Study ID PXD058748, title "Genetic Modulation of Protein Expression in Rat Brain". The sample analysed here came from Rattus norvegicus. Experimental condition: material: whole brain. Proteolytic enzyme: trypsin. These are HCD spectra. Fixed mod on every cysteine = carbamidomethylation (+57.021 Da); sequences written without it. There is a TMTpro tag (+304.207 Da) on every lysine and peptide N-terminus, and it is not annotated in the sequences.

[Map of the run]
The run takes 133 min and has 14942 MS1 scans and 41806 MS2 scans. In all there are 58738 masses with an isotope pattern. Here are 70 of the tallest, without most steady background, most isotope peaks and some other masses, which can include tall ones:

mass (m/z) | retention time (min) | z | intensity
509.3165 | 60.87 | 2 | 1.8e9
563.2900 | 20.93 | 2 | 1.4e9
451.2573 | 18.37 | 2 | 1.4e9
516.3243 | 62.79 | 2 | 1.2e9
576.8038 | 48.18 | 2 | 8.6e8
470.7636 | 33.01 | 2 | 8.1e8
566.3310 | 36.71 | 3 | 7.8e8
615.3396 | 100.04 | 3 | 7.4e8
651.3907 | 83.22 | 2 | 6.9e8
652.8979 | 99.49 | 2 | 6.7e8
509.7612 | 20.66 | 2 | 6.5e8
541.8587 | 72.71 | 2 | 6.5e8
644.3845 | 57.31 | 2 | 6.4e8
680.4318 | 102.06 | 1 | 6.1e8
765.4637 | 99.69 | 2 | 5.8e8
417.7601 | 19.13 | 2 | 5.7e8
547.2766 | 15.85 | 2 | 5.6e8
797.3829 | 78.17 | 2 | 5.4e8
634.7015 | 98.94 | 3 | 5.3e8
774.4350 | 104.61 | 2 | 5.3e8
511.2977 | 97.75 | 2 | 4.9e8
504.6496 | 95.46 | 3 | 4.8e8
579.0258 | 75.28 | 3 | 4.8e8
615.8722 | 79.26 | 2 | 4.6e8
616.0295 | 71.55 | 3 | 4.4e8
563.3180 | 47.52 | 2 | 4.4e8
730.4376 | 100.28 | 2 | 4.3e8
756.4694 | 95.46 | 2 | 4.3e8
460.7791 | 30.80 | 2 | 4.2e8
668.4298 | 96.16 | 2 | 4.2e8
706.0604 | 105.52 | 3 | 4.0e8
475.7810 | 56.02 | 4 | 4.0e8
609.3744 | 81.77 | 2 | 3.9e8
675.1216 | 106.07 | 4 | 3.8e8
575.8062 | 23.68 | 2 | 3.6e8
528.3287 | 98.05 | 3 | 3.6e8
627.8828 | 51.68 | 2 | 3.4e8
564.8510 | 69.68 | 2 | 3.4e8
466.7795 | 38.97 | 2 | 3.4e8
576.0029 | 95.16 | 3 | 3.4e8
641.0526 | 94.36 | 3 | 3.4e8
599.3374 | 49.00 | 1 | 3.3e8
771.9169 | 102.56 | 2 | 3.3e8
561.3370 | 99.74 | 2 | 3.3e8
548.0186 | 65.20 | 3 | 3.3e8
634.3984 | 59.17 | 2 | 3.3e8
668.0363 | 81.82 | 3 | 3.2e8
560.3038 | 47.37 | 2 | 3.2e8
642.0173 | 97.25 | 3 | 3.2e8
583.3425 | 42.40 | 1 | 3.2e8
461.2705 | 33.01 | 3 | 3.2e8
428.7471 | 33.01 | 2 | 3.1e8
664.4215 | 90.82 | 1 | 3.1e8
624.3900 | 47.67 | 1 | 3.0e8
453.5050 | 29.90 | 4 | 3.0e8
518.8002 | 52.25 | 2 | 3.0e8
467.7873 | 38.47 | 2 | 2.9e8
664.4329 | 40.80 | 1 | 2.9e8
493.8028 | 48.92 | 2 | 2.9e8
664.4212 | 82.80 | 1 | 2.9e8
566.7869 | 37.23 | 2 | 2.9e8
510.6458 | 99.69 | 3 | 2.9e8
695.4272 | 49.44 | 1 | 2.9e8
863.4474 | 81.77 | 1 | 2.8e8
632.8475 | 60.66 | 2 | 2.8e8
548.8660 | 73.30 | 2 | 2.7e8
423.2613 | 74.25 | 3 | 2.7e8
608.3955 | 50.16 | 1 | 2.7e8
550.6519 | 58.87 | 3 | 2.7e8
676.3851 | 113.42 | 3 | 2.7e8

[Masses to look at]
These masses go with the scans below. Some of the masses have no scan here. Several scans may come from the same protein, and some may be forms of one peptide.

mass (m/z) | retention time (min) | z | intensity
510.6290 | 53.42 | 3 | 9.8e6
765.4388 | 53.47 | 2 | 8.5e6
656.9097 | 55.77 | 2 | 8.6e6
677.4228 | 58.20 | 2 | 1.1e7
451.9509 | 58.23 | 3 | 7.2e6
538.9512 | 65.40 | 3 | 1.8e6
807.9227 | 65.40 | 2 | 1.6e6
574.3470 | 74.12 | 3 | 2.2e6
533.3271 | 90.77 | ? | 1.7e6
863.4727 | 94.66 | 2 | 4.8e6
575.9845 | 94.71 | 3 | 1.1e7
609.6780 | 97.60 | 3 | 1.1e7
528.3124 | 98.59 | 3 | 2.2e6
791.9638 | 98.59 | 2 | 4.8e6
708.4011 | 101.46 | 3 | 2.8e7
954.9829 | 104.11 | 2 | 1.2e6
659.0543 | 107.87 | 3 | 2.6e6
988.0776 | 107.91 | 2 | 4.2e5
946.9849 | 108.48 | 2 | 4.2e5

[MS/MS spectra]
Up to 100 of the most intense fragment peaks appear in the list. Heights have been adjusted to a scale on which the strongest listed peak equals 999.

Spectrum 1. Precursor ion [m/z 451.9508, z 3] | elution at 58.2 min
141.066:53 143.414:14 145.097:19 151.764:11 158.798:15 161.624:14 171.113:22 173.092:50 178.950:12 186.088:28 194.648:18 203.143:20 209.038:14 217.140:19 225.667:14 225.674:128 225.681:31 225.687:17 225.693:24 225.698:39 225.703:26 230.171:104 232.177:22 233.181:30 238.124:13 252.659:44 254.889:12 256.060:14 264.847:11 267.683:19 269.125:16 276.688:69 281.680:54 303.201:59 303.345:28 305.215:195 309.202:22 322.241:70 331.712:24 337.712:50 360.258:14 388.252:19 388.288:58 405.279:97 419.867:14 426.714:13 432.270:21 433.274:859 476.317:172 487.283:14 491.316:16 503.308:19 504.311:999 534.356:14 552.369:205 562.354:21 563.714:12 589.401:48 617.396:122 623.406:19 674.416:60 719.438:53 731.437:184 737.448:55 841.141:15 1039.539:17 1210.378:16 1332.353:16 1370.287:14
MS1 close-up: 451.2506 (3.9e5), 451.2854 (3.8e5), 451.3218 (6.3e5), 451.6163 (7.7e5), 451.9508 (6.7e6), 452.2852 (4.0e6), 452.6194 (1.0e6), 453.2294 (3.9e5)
Match: QALGGATK - secure
Fragment assignments: internal AT-CO = 145.10, internal LG = 171.11, internal AT = 173.09, internal GGA = 186.09, y2-H2O²⁺ = 267.68, y2²⁺ = 276.69, y3-H2O²⁺ = 303.20, whole tag = 305.22, y4-H2O²⁺ = 331.71, a1 = 405.28, b1 = 433.27, a2 = 476.32, b2-NH3 = 487.28, b2 = 504.31, y2-H2O = 534.36, y2 = 552.37, a3 = 589.40, b3 = 617.40, y3 = 623.41, b4 = 674.42, y5-H2O = 719.44, b5 = 731.44, y5 = 737.45

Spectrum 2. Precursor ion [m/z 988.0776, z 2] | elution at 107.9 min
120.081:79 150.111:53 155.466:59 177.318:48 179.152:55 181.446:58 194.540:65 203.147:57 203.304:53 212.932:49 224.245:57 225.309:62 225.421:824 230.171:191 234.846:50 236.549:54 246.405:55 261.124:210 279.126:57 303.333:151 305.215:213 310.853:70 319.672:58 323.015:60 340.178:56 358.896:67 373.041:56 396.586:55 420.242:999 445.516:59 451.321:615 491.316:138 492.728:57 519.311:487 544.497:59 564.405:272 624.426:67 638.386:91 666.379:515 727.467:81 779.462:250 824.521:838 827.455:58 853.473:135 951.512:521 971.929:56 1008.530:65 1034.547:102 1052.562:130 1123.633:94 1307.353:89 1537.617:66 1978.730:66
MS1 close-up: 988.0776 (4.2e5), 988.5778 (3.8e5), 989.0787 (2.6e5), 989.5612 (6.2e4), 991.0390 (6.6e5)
Match: DVFLGDTVPYIK - secure
Fragment assignments: imm F = 120.08, internal PY = 261.12, whole tag = 305.22, b1 = 420.24, y1 = 451.32, a2 = 491.32, b2 = 519.31, y2 = 564.41, a3 = 638.39, b3 = 666.38, y3 = 727.47, b4 = 779.46, y4 = 824.52, b6 = 951.51, b7-H2O = 1034.55, b7 = 1052.56

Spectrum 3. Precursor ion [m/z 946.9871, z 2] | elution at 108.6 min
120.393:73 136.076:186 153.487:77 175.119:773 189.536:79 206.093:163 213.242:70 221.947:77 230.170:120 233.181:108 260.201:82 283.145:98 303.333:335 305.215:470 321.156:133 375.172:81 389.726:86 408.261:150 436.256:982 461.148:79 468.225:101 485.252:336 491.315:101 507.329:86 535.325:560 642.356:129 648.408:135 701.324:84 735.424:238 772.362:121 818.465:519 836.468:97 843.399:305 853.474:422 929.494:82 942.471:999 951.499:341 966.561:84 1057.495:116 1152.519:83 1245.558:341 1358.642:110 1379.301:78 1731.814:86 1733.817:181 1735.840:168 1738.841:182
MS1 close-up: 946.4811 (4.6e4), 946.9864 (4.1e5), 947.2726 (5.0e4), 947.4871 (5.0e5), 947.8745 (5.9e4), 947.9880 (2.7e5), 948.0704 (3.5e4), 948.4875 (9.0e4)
Match: MVIGMDVAASEFYR - secure
Fragment assignments: imm Y = 136.08, y1 = 175.12, whole tag = 305.22, y2-NH3 = 321.16, a1 = 408.26, b1 = 436.26, y3-NH3 = 468.23, y3 = 485.25, a2 = 507.33, b2 = 535.33, b3 = 648.41, y5 = 701.32, y6 = 772.36, b5-H2O = 818.47, b5 = 836.47, y7 = 843.40, y8 = 942.47, b6 = 951.50, y9 = 1057.50, y11 = 1245.56, y12 = 1358.64

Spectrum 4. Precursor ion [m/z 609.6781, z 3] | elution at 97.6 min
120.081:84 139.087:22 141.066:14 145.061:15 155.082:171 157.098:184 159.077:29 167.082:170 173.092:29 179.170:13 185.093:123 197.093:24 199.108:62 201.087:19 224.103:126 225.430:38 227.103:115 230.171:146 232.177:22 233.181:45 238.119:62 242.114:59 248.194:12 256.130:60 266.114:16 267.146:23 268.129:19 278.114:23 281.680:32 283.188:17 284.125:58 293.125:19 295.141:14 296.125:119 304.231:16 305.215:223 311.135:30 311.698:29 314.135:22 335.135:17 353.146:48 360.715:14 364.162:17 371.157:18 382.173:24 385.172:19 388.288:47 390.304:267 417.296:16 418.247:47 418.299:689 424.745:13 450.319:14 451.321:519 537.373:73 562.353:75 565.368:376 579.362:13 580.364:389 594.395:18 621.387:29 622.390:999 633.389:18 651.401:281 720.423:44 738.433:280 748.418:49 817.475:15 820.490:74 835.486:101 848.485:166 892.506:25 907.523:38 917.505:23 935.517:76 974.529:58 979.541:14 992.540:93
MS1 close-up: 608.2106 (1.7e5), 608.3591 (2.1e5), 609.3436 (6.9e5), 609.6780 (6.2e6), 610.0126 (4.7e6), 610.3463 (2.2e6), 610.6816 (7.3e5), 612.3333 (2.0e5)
Match: LFGPESGPSAEK - secure
Fragment assignments: imm F = 120.08, internal SA-H2O = 141.07, internal SG = 145.06, internal GP = 155.08, internal PS-CO = 157.10, internal SA = 159.08, internal PS-H2O = 167.08, internal AE-CO = 173.09, internal PS = 185.09, internal PE-CO = 199.11, internal AE = 201.09, internal SGP-H2O = 224.10, internal PE = 227.10, internal PSA-H2O = 238.12, internal SGP = 242.11, internal PSA = 256.13, internal GPE-H2O = 266.11, y2-H2O²⁺ = 281.68, internal GPE = 284.13, internal PES-H2O = 296.13, whole tag = 305.22, internal PES = 314.14, y4-H2O²⁺ = 360.72, internal GPES = 371.16, internal PSAE = 385.17, a1 = 390.30, y5²⁺ = 418.25, b1 = 418.30, y1 = 451.32, a2 = 537.37, y2-H2O = 562.35, b2 = 565.37, y2 = 580.36, a3 = 594.40, b3 = 622.39, y3-H2O = 633.39, y3 = 651.40, y4-H2O = 720.42, y4 = 738.43, y5-H2O = 817.48, a5 = 820.49, y5 = 835.49, b5 = 848.49, y6 = 892.51, a6 = 907.52, b6-H2O = 917.51, b6 = 935.52, b7-H2O = 974.53, y7 = 979.54, b7 = 992.54

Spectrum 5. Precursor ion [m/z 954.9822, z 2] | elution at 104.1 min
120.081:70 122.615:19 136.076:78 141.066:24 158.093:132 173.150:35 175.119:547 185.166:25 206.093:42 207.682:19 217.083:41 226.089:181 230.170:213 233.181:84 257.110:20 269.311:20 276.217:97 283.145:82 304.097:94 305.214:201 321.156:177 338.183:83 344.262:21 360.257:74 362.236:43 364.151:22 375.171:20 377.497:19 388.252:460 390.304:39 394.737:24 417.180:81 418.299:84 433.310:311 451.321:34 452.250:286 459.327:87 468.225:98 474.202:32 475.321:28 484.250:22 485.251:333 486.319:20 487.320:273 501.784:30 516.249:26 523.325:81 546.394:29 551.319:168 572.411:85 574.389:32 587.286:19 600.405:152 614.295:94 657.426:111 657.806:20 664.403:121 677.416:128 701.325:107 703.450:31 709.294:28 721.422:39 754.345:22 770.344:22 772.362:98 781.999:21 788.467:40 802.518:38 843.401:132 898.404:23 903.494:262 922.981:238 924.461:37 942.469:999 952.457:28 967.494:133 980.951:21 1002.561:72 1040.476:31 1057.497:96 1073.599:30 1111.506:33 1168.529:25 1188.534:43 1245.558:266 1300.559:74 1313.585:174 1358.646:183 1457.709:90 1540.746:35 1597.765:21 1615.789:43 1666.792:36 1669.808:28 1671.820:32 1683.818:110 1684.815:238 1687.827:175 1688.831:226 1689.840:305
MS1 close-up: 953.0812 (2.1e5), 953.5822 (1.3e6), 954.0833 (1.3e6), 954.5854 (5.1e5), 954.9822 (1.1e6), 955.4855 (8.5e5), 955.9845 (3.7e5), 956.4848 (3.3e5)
Against scan 3, this peptide measures about 15.99 Da heavier. Shared peaks include scan 3's y3, y5, y6, y7, y8, y9, y11 and y12. Shifted by that mass: that scan's b1 to 452.25, b2 to 551.32, b3 to 664.40, b6 to 967.49.
Match: M(+15.99)VIGMDVAASEFYR - secure
Fragment assignments: imm F = 120.08, imm Y = 136.08, y1-NH3 = 158.09, y1 = 175.12, internal SE = 217.08, internal GMD = 304.10, whole tag = 305.21, y2-NH3 = 321.16, y2 = 338.18, internal SEF = 364.15, internal IGMD = 417.18, b1 = 452.25, y3-NH3 = 468.23, y3 = 485.25, b2-CH4SO = 487.32, a2 = 523.33, b2 = 551.32, b3-CH4SO = 600.41, y4 = 614.30, b4-CH4SO = 657.43, b3 = 664.40, y5 = 701.33, b4 = 721.42, y6 = 772.36, b5-CH4SO = 788.47, y7 = 843.40, b6-CH4SO = 903.49, parent-CH4SO²⁺ = 922.98, y8-H2O = 924.46, y8 = 942.47, b6 = 967.49, b7-CH4SO = 1002.56, y9-NH3 = 1040.48, y9 = 1057.50, b8-CH4SO = 1073.60, y10 = 1188.53, y11 = 1245.56, y12 = 1358.65, y13 = 1457.71

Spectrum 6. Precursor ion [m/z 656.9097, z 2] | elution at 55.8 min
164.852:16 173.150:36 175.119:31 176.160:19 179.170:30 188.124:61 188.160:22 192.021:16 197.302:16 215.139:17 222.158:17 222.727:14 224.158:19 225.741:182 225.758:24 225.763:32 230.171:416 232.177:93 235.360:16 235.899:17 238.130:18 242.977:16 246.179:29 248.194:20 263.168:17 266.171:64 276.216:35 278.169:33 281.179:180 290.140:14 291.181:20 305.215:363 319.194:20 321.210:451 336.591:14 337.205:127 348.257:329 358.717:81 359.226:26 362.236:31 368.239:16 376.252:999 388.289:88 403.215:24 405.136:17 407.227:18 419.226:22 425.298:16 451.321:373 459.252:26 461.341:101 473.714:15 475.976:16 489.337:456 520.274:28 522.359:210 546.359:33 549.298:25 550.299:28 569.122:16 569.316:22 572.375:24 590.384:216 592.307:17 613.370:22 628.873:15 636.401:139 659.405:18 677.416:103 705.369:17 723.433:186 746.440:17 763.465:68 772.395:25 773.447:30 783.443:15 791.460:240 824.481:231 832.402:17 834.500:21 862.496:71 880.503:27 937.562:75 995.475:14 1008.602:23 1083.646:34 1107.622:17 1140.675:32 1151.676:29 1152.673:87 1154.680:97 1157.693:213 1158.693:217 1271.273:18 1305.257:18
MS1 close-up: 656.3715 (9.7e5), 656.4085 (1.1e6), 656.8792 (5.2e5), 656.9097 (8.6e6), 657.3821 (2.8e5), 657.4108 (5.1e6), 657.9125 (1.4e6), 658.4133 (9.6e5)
Match: AITSNAK - secure
Fragment assignments: internal IT = 215.14, whole tag = 305.22, a1 = 348.26, b1 = 376.25, y1 = 451.32, a2 = 461.34, b2 = 489.34, y2 = 522.36, b3-H2O = 572.38, b3 = 590.38, y3 = 636.40, b4-H2O = 659.41, b4 = 677.42, y4 = 723.43, a5 = 763.47, b5-H2O = 773.45, b5 = 791.46, y5 = 824.48, a6 = 834.50, b6 = 862.50, y6 = 937.56

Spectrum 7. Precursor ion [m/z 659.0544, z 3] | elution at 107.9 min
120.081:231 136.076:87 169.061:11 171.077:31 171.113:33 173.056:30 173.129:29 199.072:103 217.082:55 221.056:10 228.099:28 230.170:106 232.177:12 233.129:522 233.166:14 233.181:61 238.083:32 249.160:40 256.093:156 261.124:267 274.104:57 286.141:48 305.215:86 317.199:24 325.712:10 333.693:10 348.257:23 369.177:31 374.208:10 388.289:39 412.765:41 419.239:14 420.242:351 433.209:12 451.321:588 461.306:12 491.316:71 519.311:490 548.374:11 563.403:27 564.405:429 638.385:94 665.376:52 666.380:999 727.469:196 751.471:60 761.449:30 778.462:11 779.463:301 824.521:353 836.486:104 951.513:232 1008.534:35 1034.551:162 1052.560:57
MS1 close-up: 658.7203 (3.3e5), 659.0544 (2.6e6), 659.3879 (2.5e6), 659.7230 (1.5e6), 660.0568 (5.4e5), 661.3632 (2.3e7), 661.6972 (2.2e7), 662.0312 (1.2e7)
The same neutral mass as scan 2, at another charge and at about the same time. Recurring here: that scan's b3, b4, b6, b7, y1, y2, y3 and y4.
Match: DVFLGDTVPYIK - secure
Fragment assignments: imm F = 120.08, imm Y = 136.08, internal LG = 171.11, internal GD = 173.06, internal DT-H2O = 199.07, internal DT = 217.08, internal PY-CO = 233.13, internal GDT-H2O = 256.09, internal PY = 261.12, internal GDT = 274.10, internal LGD = 286.14, whole tag = 305.22, internal PYI = 374.21, y4²⁺ = 412.77, b1 = 420.24, internal FLGD = 433.21, y1 = 451.32, a2 = 491.32, b2 = 519.31, y2 = 564.41, a3 = 638.39, b3 = 666.38, y3 = 727.47, a4 = 751.47, b4-H2O = 761.45, y11²⁺ = 778.46, b4 = 779.46, y4 = 824.52, b5 = 836.49, b6 = 951.51, b7-H2O = 1034.55, b7 = 1052.56

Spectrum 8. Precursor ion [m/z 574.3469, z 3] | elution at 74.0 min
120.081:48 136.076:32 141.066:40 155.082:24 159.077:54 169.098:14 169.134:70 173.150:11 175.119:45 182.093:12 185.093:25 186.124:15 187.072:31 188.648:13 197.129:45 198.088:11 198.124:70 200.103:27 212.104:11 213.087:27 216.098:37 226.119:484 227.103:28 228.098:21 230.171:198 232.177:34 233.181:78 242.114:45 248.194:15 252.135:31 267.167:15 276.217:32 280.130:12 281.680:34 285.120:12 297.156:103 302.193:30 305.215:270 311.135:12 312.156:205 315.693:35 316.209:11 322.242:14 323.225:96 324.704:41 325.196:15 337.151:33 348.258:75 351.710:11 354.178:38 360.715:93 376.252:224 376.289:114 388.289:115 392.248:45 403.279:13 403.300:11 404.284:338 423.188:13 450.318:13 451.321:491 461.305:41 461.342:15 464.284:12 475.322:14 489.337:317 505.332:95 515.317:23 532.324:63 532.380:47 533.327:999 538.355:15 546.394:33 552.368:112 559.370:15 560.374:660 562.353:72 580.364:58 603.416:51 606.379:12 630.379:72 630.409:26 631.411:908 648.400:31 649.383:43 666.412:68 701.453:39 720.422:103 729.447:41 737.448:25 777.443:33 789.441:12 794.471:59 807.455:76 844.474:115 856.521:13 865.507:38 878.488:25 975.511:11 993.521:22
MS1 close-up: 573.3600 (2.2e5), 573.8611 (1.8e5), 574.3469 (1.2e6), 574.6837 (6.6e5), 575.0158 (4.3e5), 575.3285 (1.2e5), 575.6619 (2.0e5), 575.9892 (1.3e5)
Match: ALAAPQAGANTK - secure
Fragment assignments: internal AGA = 200.10, internal APQ = 297.16, whole tag = 305.22, y3-H2O²⁺ = 324.70, y3-NH3²⁺ = 325.20, a1 = 348.26, internal PQAG = 354.18, y4-NH3²⁺ = 360.72, b1 = 376.25, y1 = 451.32, a2 = 461.34, b2 = 489.34, a3 = 532.38, y2 = 552.37, b3 = 560.37, a4 = 603.42, b4 = 631.41, y3-H2O = 648.40, y3-NH3 = 649.38, y3 = 666.41, y4-NH3 = 720.42, y4 = 737.45, y5-NH3 = 777.44, y5 = 794.47, b6 = 856.52, y6 = 865.51

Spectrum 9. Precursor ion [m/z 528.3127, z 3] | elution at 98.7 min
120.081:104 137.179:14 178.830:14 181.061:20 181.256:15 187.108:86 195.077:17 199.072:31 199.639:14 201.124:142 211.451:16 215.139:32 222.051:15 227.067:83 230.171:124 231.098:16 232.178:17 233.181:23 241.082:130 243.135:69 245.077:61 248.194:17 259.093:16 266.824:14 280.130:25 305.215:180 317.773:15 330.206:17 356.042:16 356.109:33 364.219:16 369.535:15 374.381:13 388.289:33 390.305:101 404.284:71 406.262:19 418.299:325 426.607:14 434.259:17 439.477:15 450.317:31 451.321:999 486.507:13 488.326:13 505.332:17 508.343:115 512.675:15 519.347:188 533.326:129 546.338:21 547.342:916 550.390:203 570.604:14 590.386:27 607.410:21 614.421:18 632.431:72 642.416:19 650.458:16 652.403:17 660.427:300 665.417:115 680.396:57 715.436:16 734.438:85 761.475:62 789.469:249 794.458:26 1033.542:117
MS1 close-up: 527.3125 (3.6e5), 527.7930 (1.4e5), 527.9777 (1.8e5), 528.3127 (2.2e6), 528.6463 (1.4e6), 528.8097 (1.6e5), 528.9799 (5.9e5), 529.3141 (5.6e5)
Match: LELEEDVK - secure
Fragment assignments: internal EL-CO = 215.14, internal ED-H2O = 227.07, internal EE-CO = 231.10, internal EE-H2O = 241.08, internal EL = 243.14, internal ED = 245.08, internal EE = 259.09, whole tag = 305.22, a1 = 390.31, b1 = 418.30, y1 = 451.32, a2 = 519.35, b2 = 547.34, y2 = 550.39, a3 = 632.43, b3-H2O = 642.42, b3 = 660.43, y3 = 665.42, a4 = 761.48, b4 = 789.47, y4 = 794.46, b6 = 1033.54

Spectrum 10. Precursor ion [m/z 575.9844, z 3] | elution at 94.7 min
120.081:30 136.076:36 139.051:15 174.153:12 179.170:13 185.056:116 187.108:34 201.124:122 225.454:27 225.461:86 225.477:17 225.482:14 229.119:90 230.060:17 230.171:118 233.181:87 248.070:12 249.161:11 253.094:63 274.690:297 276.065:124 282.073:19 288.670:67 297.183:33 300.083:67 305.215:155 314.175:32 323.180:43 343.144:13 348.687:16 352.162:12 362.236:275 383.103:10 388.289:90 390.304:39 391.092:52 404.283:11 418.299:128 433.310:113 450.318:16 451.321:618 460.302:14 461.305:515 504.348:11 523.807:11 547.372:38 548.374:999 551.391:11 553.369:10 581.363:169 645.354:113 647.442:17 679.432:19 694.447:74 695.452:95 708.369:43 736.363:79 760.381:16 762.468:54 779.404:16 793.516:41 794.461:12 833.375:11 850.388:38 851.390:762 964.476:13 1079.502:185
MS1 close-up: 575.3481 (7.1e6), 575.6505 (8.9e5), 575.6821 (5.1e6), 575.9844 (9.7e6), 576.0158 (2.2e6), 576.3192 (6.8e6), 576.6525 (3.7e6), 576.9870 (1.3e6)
Match: GVDCDIDVPK - secure
Fragment assignments: internal DI-CO = 201.12, internal DI = 229.12, internal DC-CO = 248.07, y2²⁺ = 274.69, internal DC = 276.07, whole tag = 305.22, b1 = 362.24, internal DCD = 391.09, a2 = 433.31, y1 = 451.32, b2 = 461.31, y2 = 548.37, y3 = 647.44, a4 = 708.37, b4 = 736.36, y4 = 762.47, b5-H2O = 833.38, b5 = 851.39, b6 = 964.48, b7 = 1079.50

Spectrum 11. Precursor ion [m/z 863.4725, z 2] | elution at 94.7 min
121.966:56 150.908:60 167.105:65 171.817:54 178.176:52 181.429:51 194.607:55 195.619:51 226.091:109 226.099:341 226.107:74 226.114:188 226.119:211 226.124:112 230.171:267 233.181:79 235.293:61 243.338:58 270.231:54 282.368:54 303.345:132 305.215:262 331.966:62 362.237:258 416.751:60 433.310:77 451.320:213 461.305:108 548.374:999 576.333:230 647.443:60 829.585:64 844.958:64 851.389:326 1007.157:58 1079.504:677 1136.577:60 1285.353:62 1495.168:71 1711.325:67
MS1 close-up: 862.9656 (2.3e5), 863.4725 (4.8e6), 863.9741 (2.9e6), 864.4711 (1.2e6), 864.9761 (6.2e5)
Same neutral mass as scan 10, at another charge and at about the same time. The peaks in common include scan 10's b1, b2, b5, b7, y1, y2 and y3.
Match: GVDCDIDVPK - secure
Fragment assignments: whole tag = 305.22, b1 = 362.24, a2 = 433.31, y1 = 451.32, b2 = 461.31, y2 = 548.37, b3 = 576.33, y3 = 647.44, b5 = 851.39, b7 = 1079.50

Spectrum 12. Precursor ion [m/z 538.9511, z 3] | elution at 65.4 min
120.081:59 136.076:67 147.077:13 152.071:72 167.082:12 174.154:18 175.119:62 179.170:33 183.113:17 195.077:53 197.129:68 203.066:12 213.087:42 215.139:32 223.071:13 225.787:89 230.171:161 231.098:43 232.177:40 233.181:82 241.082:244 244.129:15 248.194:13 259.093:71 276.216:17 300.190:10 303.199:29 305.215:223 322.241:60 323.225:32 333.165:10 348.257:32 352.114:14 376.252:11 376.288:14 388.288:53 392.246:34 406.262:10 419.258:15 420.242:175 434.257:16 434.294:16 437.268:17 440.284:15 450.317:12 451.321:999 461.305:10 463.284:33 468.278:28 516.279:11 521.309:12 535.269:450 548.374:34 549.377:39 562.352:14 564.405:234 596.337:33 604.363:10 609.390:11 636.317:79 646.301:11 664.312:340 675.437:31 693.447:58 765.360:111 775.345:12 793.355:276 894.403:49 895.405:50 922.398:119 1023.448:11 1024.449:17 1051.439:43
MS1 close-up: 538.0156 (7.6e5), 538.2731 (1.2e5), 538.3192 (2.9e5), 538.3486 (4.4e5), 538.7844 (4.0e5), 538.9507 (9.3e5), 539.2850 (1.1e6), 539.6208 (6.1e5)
Match: DDEEEELK - secure
Fragment assignments: internal EE-CO = 231.10, internal EE-H2O = 241.08, internal EE = 259.09, whole tag = 305.22, a1 = 392.25, b1 = 420.24, y1-NH3 = 434.29, y1 = 451.32, b2 = 535.27, y2 = 564.41, a3 = 636.32, b3-H2O = 646.30, b3 = 664.31, y3-H2O = 675.44, y3 = 693.45, a4 = 765.36, b4-H2O = 775.35, b4 = 793.36, a5 = 894.40, a5 isotope = 895.41, b5 = 922.40, a6 = 1023.45, b6 = 1051.44

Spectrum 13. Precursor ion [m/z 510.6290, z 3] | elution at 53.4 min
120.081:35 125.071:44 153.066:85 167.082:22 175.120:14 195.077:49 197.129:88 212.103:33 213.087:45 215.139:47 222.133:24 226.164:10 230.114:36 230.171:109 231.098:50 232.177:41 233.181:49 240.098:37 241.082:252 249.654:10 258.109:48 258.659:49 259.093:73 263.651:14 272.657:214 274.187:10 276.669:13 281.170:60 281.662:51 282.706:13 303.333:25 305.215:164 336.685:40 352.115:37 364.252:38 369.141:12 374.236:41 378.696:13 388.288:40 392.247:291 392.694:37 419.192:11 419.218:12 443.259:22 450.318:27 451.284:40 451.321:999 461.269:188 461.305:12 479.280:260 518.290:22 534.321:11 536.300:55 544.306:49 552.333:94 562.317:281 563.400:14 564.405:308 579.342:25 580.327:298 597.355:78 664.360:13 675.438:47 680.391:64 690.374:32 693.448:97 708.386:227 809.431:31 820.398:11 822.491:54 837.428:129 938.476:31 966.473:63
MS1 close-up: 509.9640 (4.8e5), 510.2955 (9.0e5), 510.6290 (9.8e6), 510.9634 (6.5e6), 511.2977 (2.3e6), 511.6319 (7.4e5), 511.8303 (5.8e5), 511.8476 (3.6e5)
Match: SSTQEEIK - secure
Fragment assignments: internal TQ-H2O = 212.10, y1²⁺ = 226.16, internal TQ = 230.11, internal EE-CO = 231.10, internal QE-H2O = 240.10, internal EE-H2O = 241.08, internal QE = 258.11, internal EE = 259.09, y2²⁺ = 282.71, whole tag = 305.22, a1 = 364.25, b1 = 392.25, a2 = 451.28, y1 = 451.32, b2-H2O = 461.27, b2 = 479.28, a3 = 552.33, b3-H2O = 562.32, y2 = 564.41, b3 = 580.33, y3-H2O = 675.44, a4 = 680.39, b4-H2O = 690.37, y3 = 693.45, b4 = 708.39, a5 = 809.43, b5-NH3 = 820.40, y4 = 822.49, b5 = 837.43, a6 = 938.48, b6 = 966.47

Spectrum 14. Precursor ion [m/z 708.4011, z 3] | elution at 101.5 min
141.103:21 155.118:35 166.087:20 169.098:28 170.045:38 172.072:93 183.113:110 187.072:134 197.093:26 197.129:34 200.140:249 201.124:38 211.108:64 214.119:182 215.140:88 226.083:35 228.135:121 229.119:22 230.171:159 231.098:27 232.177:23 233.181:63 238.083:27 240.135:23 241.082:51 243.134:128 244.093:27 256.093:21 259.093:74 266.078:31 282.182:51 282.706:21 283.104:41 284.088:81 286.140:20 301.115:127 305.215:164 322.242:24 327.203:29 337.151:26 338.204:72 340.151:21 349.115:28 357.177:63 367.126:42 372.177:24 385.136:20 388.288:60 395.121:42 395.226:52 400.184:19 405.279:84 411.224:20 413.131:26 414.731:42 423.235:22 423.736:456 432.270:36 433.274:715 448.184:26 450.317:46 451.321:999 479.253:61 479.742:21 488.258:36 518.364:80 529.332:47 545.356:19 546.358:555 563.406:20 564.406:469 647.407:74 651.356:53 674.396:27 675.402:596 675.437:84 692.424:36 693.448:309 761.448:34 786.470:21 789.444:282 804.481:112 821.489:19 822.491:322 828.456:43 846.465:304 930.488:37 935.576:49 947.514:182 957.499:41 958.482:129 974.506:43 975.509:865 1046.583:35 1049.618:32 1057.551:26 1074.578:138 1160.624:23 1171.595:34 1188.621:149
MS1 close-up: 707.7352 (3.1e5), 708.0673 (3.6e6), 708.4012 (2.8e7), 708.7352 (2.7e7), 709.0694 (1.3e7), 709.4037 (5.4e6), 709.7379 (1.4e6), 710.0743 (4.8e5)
Match: QLENGEVNIEELK - secure
Fragment assignments: internal NG = 172.07, internal GE = 187.07, internal NI-CO = 200.14, internal EV-CO = 201.12, internal EV-H2O = 211.11, internal VN = 214.12, internal LE-CO = 215.14, internal EN-H2O = 226.08, internal NI = 228.14, internal EV = 229.12, internal EE-CO = 231.10, internal EE-H2O = 241.08, internal LE = 243.13, internal EN = 244.09, internal EE = 259.09, y2²⁺ = 282.71, internal ENG-H2O = 283.10, internal GEV = 286.14, internal ENG = 301.12, whole tag = 305.22, internal VNI = 327.20, internal LEN = 357.18, internal IEE = 372.18, internal NGEV = 400.18, a1 = 405.28, b1 = 433.27, y1 = 451.32, a2 = 518.36, b2-NH3 = 529.33, b2 = 546.36, y2 = 564.41, a3 = 647.41, b3 = 675.40, y3-H2O = 675.44, y3 = 693.45, a4 = 761.45, b4 = 789.44, y4-H2O = 804.48, y4 = 822.49, b5-H2O = 828.46, b5 = 846.47, y5 = 935.58, a6 = 947.51, b6-H2O = 957.50, b6-NH3 = 958.48, b6 = 975.51, a7 = 1046.58, y6 = 1049.62, b7-NH3 = 1057.55, b7 = 1074.58, a8 = 1160.62, b8-NH3 = 1171.60, b8 = 1188.62

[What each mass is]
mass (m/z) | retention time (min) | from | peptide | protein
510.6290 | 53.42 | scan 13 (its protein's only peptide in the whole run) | SSTQEEIK | Cfl2 (rests on one peptide)
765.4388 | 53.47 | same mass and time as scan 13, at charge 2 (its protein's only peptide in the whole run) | SSTQEEIK | Cfl2 (rests on one peptide)
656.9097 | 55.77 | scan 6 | AITSNAK | Fkbp8
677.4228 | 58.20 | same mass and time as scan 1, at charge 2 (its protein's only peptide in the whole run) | QALGGATK | Cplx2 (or a close relative) (rests on one peptide)
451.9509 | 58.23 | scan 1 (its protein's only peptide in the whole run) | QALGGATK | Cplx2 (or a close relative) (rests on one peptide)
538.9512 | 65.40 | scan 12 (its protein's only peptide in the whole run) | DDEEEELK | Ctnnbl1 (rests on one peptide)
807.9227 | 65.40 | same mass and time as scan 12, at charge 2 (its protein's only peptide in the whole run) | DDEEEELK | Ctnnbl1 (rests on one peptide)
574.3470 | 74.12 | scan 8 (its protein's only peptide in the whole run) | ALAAPQAGANTK | Zc2hc1a (rests on one peptide)
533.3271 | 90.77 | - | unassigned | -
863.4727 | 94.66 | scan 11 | GVDCDIDVPK | Ptpn11
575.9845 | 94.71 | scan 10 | GVDCDIDVPK | Ptpn11
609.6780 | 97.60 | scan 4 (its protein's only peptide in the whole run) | LFGPESGPSAEK | Fundc2 (rests on one peptide)
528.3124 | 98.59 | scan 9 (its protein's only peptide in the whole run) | LELEEDVK | Itm2c (rests on one peptide)
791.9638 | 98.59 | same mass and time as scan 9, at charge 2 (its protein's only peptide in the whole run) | LELEEDVK | Itm2c (rests on one peptide)
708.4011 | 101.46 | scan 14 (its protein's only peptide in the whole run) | QLENGEVNIEELK | Pde1b (rests on one peptide)
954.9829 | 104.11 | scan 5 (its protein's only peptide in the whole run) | M(+15.99)VIGMDVAASEFYR | Eno2 (rests on one peptide)
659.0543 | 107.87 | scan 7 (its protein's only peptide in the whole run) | DVFLGDTVPYIK | Pdzd8 (rests on one peptide)
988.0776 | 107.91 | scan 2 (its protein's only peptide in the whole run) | DVFLGDTVPYIK | Pdzd8 (rests on one peptide)
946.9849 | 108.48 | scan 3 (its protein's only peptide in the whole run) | MVIGMDVAASEFYR | Eno2 (rests on one peptide)